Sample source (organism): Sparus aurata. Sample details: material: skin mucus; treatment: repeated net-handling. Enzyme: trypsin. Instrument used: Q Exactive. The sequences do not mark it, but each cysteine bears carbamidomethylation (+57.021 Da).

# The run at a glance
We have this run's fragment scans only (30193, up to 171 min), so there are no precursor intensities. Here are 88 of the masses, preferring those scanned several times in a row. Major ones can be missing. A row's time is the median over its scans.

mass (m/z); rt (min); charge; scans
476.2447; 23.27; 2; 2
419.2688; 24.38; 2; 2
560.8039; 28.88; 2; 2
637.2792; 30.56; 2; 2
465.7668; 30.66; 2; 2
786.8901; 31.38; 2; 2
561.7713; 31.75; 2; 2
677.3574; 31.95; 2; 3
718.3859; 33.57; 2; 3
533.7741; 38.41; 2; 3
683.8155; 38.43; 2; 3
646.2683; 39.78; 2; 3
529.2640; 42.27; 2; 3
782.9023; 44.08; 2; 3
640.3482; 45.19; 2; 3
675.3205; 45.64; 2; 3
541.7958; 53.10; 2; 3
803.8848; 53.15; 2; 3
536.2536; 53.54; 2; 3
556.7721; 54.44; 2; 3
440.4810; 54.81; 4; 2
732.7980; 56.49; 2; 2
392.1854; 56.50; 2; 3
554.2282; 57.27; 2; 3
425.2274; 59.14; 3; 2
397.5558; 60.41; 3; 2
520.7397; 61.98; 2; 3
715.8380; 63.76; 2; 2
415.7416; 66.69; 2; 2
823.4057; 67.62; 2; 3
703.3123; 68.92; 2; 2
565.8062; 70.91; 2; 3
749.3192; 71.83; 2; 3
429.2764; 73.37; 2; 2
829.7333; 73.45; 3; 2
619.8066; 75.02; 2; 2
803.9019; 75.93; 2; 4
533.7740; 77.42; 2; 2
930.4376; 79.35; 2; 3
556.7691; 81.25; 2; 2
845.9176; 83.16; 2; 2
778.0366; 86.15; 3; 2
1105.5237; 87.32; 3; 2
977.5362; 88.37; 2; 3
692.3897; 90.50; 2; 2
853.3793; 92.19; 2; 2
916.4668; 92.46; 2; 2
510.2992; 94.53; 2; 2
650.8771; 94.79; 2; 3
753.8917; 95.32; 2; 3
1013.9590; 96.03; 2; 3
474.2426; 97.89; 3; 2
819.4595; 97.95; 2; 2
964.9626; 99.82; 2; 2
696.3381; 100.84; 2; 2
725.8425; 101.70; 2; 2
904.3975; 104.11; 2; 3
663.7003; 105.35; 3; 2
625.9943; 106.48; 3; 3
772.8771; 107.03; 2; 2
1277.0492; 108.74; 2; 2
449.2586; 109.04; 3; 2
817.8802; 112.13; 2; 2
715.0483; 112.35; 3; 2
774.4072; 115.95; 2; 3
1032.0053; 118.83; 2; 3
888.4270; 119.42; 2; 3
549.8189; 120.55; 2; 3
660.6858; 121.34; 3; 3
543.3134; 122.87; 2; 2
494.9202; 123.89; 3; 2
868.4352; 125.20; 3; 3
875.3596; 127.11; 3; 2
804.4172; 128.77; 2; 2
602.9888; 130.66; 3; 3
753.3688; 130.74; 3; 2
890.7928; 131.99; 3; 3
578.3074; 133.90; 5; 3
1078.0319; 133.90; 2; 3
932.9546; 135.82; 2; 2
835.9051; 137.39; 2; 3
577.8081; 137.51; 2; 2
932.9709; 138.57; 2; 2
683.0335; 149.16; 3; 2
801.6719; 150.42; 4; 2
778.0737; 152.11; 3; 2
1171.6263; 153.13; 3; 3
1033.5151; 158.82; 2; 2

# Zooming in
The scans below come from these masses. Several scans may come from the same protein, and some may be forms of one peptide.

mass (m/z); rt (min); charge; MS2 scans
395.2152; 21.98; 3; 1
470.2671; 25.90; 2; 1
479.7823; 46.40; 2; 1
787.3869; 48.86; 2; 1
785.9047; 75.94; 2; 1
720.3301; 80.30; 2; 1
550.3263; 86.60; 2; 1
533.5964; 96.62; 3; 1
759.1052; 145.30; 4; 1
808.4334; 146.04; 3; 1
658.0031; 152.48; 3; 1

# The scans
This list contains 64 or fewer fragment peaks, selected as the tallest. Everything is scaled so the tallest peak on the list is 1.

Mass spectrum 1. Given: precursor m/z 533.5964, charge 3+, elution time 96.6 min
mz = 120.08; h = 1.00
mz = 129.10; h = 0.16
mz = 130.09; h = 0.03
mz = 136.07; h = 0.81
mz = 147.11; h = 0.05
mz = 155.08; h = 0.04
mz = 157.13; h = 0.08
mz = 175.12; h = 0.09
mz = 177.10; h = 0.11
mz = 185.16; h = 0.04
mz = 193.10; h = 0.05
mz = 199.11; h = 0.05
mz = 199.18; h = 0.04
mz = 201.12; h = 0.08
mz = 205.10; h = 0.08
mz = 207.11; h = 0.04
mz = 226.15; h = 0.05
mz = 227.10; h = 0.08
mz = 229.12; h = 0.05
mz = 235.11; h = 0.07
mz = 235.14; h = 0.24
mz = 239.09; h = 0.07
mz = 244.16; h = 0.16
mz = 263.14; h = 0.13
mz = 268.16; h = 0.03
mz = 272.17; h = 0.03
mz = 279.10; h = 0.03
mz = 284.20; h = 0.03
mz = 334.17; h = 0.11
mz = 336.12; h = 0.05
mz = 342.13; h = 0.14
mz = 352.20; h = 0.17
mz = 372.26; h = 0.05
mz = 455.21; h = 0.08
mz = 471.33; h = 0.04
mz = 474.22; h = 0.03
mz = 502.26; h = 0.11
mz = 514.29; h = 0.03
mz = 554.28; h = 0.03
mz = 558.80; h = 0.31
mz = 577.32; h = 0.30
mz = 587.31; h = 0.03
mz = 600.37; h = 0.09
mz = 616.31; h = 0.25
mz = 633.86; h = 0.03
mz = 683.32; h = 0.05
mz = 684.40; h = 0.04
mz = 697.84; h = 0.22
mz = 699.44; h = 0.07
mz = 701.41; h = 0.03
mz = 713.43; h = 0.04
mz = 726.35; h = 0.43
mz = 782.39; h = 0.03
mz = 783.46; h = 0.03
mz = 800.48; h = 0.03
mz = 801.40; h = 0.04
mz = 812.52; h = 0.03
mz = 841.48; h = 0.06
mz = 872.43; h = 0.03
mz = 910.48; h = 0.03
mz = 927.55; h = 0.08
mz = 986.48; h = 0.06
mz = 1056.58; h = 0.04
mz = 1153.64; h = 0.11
Plausible peptides:
1. FGYDINADVLCRR: 0.99
Labelled peaks: 120.08: F immonium | 136.07: Y immonium | 726.35: y12²⁺ | 558.80: y9²⁺ | 616.31: y10²⁺ | 697.84: y11²⁺ | 352.20: y5²⁺ | 177.10: a2 | 502.26: y8²⁺ | 175.12: y1 | 205.10: b2 | 201.12: int DI-CO | 986.48: y8-NH3 | 336.12: int GYD | 229.12: int DI | 801.40: y6-NH3 | 474.22: y3-NH3 | 872.43: y7-NH3 | 279.10: int YD | 587.31: y4-NH3
Probable second peptide in the scan: VYALPEDLVEVKPK, 3+, precursor 533.97. Ions: 147.11: y1 | 244.16: y2 | 263.14: b2 | 334.17: b3 | 372.26: y3 | 471.33: y4 | 600.37: y5 | 699.44: y6 | 812.52: y7 | 927.55: y8 | 1056.58: y9 | 1153.64: y10

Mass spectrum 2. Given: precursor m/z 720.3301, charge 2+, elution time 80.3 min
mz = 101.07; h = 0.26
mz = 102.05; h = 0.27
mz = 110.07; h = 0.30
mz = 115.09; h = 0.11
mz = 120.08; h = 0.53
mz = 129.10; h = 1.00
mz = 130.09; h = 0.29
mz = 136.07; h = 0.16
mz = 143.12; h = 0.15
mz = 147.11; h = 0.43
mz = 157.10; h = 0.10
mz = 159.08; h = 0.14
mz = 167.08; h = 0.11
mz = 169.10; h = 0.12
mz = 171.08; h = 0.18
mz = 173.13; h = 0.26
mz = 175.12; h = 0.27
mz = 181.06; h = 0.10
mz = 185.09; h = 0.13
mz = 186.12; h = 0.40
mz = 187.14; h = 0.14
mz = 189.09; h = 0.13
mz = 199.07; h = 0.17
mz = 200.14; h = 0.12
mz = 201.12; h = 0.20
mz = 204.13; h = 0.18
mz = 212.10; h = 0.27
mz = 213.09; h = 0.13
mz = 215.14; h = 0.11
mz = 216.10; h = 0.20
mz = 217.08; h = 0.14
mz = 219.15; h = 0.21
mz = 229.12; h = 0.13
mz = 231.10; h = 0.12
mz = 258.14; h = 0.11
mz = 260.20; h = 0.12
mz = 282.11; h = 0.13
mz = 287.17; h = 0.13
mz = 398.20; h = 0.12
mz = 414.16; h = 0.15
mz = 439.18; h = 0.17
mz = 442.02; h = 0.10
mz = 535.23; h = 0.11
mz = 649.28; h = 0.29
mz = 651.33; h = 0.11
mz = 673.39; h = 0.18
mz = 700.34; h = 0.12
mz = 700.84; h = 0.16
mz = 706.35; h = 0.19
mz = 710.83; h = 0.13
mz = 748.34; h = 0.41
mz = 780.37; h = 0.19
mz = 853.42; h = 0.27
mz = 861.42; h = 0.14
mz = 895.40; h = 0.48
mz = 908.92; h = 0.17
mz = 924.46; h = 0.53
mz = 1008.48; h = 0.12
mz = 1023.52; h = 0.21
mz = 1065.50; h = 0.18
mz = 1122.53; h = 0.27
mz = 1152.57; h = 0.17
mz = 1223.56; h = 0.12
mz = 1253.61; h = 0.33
Plausible peptides:
1. ESTGGIDEEDFIK: 0.99
Labelled peaks: 129.10: y1-H2O | 120.08: F immonium | 895.40: y7 | 147.11: y1 | 130.09: y1-NH3 | 102.05: a1 | 1122.53: y10 | 216.10: int TGG | 780.37: y6 | 1065.50: y9 | 199.07: b2-H2O | 414.16: b5-H2O | 217.08: b2 | 189.09: a2 | 1008.48: y8 | 260.20: y2 | 1223.56: y11 | 651.33: y5

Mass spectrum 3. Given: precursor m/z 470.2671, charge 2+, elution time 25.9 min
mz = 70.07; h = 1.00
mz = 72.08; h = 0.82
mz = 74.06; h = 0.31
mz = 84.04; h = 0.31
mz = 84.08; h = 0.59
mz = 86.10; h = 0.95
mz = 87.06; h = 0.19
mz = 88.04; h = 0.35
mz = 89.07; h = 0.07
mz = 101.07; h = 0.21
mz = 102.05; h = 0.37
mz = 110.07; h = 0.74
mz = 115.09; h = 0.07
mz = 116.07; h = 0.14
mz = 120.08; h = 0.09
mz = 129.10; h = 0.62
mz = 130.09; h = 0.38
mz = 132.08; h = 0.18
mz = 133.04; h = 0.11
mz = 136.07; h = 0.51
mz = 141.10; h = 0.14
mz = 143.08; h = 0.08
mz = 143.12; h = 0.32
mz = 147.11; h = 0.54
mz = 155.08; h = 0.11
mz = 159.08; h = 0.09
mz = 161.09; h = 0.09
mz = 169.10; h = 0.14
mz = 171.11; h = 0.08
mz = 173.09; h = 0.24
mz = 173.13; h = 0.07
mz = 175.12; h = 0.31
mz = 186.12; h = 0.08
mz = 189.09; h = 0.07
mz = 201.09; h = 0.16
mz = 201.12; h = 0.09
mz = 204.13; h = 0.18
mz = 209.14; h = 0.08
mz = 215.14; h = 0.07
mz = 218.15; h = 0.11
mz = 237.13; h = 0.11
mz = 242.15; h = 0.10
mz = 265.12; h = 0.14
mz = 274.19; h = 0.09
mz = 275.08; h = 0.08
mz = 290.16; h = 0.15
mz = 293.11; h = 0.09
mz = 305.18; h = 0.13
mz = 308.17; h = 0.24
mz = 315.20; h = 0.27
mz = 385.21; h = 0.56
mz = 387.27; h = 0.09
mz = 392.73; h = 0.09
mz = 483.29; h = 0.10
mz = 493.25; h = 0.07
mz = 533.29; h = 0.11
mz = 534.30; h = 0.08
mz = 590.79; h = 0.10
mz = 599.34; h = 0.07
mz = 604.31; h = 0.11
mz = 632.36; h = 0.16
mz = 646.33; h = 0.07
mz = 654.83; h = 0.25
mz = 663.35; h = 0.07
Plausible peptides:
1. GIHVEVTGK: 0.99
Labelled peaks: 86.10: L/I immonium | 72.08: V immonium | 110.07: H immonium | 129.10: y1-H2O | 84.08: K-NH3 immonium | 385.21: y7²⁺ | 147.11: y1 | 130.09: y1-NH3 | 102.05: E immonium | 143.12: a2 | 74.06: T immonium | 84.04: E-H2O immonium | 308.17: b3 | 204.13: y2 | 632.36: y6 | 290.16: b3-H2O | 305.18: y3 | 533.29: y5 | 171.11: b2 | 186.12: y2-H2O

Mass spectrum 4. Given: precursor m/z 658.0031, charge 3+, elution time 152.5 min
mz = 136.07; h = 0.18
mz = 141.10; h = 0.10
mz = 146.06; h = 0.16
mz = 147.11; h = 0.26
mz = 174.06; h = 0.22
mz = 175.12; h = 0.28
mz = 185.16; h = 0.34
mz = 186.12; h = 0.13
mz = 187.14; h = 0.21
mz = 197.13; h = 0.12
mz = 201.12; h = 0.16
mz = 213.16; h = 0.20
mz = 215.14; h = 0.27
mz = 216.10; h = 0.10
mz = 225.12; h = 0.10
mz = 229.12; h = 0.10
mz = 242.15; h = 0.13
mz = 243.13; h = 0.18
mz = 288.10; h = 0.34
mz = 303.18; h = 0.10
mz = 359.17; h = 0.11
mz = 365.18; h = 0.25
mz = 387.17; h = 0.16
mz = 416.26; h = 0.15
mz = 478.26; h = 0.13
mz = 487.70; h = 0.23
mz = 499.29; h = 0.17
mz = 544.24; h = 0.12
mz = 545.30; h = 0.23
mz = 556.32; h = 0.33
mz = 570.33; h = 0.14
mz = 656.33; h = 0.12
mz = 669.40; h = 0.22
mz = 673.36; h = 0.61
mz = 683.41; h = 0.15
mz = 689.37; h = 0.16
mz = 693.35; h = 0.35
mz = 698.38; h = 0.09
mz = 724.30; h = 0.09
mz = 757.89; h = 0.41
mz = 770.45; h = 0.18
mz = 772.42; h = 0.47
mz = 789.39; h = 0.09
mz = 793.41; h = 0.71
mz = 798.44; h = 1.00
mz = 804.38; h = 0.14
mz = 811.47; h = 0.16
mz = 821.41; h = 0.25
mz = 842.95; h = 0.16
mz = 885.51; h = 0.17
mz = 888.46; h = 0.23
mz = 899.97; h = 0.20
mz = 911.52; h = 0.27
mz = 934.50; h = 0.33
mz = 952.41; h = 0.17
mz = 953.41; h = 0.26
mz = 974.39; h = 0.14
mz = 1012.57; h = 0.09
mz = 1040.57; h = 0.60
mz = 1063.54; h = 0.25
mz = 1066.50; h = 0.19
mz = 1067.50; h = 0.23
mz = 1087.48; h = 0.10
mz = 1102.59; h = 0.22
Plausible peptides: none found

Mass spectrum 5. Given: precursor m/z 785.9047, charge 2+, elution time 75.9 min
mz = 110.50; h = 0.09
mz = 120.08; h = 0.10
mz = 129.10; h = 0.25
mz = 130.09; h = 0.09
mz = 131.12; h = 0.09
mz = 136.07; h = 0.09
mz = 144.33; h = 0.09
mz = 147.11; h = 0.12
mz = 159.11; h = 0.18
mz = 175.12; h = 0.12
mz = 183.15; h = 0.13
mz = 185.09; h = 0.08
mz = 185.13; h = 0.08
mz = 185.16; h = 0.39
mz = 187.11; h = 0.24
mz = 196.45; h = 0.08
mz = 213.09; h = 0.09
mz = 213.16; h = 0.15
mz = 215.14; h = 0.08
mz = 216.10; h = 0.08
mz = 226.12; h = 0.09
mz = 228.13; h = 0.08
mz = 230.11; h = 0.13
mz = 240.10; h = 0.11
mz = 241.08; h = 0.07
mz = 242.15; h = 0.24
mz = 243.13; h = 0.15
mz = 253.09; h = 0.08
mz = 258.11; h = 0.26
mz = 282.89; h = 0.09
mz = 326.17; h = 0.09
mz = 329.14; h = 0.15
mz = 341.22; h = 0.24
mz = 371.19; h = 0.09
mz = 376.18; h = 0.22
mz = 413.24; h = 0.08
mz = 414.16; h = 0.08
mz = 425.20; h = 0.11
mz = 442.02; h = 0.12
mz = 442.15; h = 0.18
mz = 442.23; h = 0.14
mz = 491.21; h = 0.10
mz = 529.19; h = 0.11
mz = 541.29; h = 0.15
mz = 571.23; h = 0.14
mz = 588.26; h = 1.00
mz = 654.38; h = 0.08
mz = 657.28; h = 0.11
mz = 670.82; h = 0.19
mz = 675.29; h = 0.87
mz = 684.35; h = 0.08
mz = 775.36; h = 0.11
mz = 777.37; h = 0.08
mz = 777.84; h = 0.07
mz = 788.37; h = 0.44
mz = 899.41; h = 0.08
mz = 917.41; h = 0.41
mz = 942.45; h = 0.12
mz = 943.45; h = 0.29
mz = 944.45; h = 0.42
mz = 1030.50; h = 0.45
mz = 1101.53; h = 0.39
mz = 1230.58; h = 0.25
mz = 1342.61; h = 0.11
Plausible peptides:
1. VLQEALEISPDNDK: 0.99
Labelled peaks: 588.26: y5 | 675.29: y6 | 1030.50: y9 | 788.37: y7 | 917.41: y8 | 185.16: a2 | 1101.53: y10 | 258.11: int QE | 129.10: y1-H2O | 1230.58: y11 | 341.22: b3 | 242.15: int LQ | 376.18: y3 | 670.82: y12-H2O²⁺ | 442.15: int PDND | 541.29: b5 | 213.16: b2 | 329.14: int QEA | 243.13: int LE | 571.23: y5-NH3 | 442.23: int LQEA | 230.11: int QE-CO | 147.11: y1 | 657.28: y6-H2O | 240.10: int QE-H2O | 491.21: y4 | 371.19: int LQE | 213.09: int PD | 130.09: y1-NH3 | 654.38: b6 | 185.09: int SP | 185.13: int AL | 414.16: int SPDN | 899.41: y8-H2O | 215.14: int LE-CO

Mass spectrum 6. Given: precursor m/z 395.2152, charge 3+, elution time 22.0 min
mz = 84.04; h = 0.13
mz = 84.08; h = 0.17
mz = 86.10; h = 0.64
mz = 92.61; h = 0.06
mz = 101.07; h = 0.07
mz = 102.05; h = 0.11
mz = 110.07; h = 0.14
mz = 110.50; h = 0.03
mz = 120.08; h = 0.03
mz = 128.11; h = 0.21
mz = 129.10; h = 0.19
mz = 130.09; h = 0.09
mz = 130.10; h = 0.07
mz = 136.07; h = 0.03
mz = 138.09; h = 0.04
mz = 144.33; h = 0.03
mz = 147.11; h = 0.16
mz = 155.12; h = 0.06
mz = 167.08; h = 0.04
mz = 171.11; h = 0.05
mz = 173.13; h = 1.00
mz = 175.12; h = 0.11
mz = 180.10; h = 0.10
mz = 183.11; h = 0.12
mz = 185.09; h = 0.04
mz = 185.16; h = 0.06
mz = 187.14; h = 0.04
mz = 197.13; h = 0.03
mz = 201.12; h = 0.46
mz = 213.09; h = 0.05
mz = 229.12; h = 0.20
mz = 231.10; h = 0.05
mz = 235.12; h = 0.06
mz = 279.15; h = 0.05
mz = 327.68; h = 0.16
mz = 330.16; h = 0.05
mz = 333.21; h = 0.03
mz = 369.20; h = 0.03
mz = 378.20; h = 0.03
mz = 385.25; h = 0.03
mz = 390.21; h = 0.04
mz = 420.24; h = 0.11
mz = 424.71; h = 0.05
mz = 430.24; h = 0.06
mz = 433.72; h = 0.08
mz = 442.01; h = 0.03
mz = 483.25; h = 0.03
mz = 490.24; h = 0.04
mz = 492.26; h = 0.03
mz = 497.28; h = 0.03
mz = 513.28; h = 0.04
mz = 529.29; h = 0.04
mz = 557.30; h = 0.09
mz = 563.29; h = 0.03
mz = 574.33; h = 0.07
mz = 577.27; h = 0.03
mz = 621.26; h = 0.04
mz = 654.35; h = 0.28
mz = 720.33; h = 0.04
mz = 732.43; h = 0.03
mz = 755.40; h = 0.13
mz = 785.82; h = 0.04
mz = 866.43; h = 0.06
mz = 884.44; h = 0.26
Plausible peptides:
1. VTVETPHSSVK: 0.99
Labelled peaks: 173.13: a2 | 201.12: b2 | 654.35: y6 | 884.44: y8 | 229.12: int VE | 129.10: y1-H2O | 84.08: K-NH3 immonium | 327.68: y6²⁺ | 147.11: y1 | 110.07: H immonium | 755.40: y7 | 84.04: E-H2O immonium | 183.11: b2-H2O | 420.24: y4 | 102.05: E immonium | 130.09: y1-NH3 | 557.30: y5 | 433.72: y8-H2O²⁺ | 866.43: y8-H2O | 235.12: int PH | 279.15: y5²⁺ | 231.10: int ET | 213.09: int ET-H2O | 330.16: int TVE | 369.20: y7-H2O²⁺ | 333.21: y3 | 483.25: y9-H2O²⁺ | 378.20: y7²⁺ | 492.26: y9²⁺

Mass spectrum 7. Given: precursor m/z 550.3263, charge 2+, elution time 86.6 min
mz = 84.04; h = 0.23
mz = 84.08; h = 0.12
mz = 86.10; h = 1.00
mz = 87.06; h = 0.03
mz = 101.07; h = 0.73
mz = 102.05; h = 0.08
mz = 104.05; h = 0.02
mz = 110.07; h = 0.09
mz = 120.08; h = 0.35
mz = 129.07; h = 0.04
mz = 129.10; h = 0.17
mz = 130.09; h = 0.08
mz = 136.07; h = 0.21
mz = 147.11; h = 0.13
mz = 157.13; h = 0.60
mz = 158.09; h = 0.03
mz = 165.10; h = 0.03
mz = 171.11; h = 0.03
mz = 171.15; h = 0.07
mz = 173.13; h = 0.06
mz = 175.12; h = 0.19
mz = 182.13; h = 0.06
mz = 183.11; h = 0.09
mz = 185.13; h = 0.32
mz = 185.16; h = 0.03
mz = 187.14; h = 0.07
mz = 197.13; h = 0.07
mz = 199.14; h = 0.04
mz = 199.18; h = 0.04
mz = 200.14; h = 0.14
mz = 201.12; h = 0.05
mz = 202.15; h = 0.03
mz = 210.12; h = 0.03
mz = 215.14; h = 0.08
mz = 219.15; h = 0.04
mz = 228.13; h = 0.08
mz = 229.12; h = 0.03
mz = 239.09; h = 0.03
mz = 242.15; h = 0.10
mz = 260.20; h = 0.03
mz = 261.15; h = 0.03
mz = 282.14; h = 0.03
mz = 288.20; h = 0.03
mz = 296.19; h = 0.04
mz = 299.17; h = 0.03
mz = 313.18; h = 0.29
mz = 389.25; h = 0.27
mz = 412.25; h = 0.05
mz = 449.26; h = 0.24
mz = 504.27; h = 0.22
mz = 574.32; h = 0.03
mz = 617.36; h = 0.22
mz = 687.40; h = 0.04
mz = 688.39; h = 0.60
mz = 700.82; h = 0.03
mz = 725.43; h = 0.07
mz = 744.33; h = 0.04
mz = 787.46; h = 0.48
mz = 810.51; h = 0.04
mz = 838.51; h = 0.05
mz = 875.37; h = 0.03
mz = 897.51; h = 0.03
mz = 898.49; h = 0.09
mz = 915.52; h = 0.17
Plausible peptides:
1. ALQVALDTLR: 0.99
Labelled peaks: 86.10: L/I immonium | 101.07: Q immonium | 688.39: y6 | 157.13: a2 | 787.46: y7 | 185.13: b2 | 313.18: b3 | 389.25: y3 | 449.26: y8-H2O²⁺ | 84.04: Q-NH3 immonium | 504.27: y4 | 617.36: y5 | 175.12: y1 | 915.52: y8 | 200.14: int QV-CO | 242.15: int LQ | 898.49: y8-NH3 | 228.13: int QV | 215.14: int TL | 187.14: int TL-CO | 197.13: int TL-H2O | 201.12: int LD-CO | 412.25: b4 | 229.12: int LD | 288.20: y2 | 158.09: y1-NH3 | 171.11: int VA | 897.51: y8-H2O | 299.17: int QVA

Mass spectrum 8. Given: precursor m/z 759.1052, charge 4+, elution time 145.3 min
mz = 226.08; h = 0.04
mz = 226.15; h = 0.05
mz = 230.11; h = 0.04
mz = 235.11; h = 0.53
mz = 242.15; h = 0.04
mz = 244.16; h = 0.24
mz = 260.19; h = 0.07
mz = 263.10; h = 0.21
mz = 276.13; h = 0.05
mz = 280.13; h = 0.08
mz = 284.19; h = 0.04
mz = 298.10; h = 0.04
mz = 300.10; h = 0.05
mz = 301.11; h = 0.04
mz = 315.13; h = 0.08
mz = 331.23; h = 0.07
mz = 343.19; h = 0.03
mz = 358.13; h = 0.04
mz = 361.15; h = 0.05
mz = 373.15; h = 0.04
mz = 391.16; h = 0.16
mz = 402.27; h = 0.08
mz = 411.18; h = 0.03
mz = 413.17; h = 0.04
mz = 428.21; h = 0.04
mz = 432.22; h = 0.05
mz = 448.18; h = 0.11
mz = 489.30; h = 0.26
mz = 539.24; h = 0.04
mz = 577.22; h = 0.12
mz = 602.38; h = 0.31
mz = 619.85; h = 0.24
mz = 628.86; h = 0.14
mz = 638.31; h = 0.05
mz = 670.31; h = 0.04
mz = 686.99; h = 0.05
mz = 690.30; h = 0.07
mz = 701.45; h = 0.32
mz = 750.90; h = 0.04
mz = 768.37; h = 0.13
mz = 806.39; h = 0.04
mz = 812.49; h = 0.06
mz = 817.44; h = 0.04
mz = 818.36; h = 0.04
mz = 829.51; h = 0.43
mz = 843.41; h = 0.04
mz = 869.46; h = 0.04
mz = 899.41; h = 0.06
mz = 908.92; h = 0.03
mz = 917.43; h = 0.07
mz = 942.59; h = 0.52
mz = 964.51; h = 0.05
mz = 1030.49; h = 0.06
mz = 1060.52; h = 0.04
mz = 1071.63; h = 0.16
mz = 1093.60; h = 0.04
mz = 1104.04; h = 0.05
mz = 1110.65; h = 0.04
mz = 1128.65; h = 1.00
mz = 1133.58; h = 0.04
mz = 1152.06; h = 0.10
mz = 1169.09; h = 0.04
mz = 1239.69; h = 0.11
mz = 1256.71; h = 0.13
Plausible peptides:
1. GDQGMQNPSGQMDRPVSFHFLESMLPK: 0.90
Labelled peaks: 244.16: y2 | 768.37: y20³⁺ | 1152.06: y20²⁺ | 964.51: y8 | 226.15: y2-H2O | 358.13: b4 | 817.44: y7 | 806.39: y21³⁺ | 301.11: b3

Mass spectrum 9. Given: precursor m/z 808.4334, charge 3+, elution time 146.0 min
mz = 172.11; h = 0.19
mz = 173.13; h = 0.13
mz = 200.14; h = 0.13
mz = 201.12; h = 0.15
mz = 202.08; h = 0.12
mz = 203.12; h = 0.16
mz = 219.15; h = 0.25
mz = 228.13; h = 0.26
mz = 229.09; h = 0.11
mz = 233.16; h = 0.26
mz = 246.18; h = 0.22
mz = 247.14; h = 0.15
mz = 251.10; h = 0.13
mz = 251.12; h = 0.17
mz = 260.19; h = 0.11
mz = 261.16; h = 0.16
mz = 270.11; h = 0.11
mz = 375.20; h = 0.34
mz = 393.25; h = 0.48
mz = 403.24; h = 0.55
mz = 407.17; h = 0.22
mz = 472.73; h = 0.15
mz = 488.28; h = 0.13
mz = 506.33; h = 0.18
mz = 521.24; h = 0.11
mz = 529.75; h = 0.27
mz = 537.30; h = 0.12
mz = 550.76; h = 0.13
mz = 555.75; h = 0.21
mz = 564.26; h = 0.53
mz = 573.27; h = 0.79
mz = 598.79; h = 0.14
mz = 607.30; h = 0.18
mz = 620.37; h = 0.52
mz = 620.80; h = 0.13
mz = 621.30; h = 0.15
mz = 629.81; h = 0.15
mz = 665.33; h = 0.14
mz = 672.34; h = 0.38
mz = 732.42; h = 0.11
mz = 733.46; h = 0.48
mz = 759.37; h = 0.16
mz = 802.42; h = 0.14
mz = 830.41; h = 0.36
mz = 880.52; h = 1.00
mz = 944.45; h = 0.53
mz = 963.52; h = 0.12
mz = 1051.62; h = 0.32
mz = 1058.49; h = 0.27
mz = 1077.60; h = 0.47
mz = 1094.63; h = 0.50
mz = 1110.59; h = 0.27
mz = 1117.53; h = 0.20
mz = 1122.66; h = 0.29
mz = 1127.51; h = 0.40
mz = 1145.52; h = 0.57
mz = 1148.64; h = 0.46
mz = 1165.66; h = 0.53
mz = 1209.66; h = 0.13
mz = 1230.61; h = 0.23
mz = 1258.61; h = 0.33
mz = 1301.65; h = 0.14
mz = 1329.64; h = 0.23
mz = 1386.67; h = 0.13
Plausible peptides:
1. VFRPGDSANDSLAGRFLNIFVK: 0.99
Labelled peaks: 880.52: y7 | 403.24: b3 | 944.45: b9 | 620.37: y5 | 733.46: y6 | 393.25: y3 | 672.34: b6 | 830.41: b8 | 375.20: int FLN | 219.15: a2 | 246.18: y2 | 506.33: y4 | 759.37: b7 | 621.30: b12-H2O²⁺ | 472.73: b9²⁺ | 247.14: b2 | 802.42: prec-H2O³⁺ | 488.28: int FLNI | 521.24: b10-H2O²⁺ | 270.11: int PGD

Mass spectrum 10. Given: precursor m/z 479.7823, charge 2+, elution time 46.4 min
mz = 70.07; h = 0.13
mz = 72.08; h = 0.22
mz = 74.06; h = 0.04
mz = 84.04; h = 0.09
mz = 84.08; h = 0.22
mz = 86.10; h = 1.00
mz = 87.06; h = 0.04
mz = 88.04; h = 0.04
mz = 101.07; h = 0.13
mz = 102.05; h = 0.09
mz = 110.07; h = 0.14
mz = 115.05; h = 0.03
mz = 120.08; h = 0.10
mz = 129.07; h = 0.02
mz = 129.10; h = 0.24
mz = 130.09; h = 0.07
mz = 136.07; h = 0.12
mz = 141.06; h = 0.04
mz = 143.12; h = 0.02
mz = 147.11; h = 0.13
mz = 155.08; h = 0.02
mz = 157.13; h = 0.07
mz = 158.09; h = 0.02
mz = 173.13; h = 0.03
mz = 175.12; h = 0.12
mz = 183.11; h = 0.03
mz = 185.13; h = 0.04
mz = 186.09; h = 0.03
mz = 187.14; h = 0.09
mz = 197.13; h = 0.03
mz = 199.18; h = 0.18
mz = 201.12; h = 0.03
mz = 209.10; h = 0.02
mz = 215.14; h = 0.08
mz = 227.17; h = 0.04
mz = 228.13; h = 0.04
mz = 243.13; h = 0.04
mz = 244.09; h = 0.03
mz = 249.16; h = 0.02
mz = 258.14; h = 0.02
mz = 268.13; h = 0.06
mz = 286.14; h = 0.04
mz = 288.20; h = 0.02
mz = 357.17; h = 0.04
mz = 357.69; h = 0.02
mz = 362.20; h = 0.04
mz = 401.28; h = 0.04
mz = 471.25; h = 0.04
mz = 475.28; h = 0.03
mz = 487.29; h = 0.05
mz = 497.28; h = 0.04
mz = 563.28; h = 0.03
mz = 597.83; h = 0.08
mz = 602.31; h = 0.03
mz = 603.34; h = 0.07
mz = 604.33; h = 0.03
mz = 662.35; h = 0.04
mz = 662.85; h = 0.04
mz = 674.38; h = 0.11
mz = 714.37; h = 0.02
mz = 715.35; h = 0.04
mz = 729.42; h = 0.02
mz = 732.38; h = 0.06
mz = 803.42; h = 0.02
Plausible peptides:
1. LLQELGGTK: 0.99
Labelled peaks: 86.10: L/I immonium | 129.10: y1-H2O | 84.08: K-NH3 immonium | 199.18: a2 | 101.07: Q immonium | 147.11: y1 | 84.04: E-H2O immonium | 102.05: E immonium | 130.09: y1-NH3 | 732.38: y7 | 362.20: y4 | 227.17: b2 | 715.35: y7-NH3 | 357.17: int ELGG | 74.06: T immonium | 228.13: int LGG | 475.28: y5 | 604.33: y6 | 357.69: y7-H2O²⁺ | 714.37: y7-H2O

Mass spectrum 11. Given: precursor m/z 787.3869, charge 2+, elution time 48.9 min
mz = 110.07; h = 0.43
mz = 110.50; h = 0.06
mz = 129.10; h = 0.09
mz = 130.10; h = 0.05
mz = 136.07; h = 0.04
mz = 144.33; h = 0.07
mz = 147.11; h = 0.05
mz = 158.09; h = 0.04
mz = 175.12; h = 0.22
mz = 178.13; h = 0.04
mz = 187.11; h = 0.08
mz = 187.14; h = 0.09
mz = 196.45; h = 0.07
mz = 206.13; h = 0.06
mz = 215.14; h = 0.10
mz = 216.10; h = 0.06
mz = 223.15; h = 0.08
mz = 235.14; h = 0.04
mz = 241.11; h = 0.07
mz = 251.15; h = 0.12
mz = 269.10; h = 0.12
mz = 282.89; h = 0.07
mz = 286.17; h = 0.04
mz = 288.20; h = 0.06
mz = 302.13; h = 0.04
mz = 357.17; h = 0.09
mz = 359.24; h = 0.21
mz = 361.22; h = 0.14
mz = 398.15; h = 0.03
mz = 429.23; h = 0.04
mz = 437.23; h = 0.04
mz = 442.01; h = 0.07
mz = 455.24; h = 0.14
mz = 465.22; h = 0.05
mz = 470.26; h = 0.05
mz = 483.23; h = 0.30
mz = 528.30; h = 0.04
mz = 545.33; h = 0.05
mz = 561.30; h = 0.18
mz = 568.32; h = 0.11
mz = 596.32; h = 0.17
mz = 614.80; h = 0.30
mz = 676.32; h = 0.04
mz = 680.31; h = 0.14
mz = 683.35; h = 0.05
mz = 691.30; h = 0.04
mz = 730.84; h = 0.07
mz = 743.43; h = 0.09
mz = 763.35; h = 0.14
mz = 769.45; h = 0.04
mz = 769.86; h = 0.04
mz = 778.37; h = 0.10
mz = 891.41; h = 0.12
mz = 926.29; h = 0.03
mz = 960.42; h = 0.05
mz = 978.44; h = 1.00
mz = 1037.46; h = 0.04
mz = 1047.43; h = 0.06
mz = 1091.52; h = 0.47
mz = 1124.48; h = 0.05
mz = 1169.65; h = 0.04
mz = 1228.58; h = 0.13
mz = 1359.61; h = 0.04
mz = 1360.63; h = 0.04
Plausible peptides:
1. LTMHISQSDAESVR: 0.99
Labelled peaks: 978.44: y9 | 1091.52: y10 | 110.07: H immonium | 614.80: y11²⁺ | 483.23: b4 | 175.12: y1 | 561.30: y5 | 596.32: b5 | 763.35: y7 | 455.24: a4 | 680.31: y12²⁺ | 361.22: y3 | 1228.58: y11 | 251.15: int HI | 891.41: y8 | 269.10: int MH | 568.32: a5 | 215.14: b2 | 778.37: prec-H2O²⁺ | 187.14: a2 | 187.11: int SV | 223.15: int HI-CO | 241.11: int MH-CO | 730.84: y13²⁺ | 216.10: int SQ | 465.22: b4-H2O | 683.35: b6 | 960.42: y9-H2O | 676.32: y6 | 158.09: y1-NH3

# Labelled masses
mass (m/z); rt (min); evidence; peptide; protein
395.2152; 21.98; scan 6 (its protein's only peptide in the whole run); VTVETPHSSVK; INTS1 (rests on one peptide)
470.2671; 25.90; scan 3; GIHVEVTGK; ETFB
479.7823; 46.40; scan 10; LLQELGGTK; si:ch211-114c17.1
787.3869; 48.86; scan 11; LTMHISQSDAESVR; PADI1
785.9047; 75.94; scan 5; VLQEALEISPDNDK; si:ch211-114c17.1
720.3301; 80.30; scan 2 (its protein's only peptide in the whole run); ESTGGIDEEDFIK; CLASP2 (rests on one peptide)
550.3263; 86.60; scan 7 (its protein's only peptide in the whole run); ALQVALDTLR; Pyrin domain-containing protein (A0A671Y321) (rests on one peptide)
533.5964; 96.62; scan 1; FGYDINADVLCRR; Proteasome subunit alpha type (A0A671UPK0)
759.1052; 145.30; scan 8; GDQGMQNPSGQMDRPVSFHFLESMLPK; nap1l4a
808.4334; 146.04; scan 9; VFRPGDSANDSLAGRFLNIFVK; PADI1
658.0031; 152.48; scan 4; no label; -

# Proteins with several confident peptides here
- Scans 5 and 10: 2 peptides of Pre-mRNA-processing factor 39-like (si:ch211-114c17.1, A0A671WGI9). These scans cover residues 574-587 and 656-664 of its 750 residues.
- Scans 9 and 11: 2 peptides of protein-arginine deiminase (PADI1, A0A671YIK1). These scans cover residues 216-251 of its 696 residues.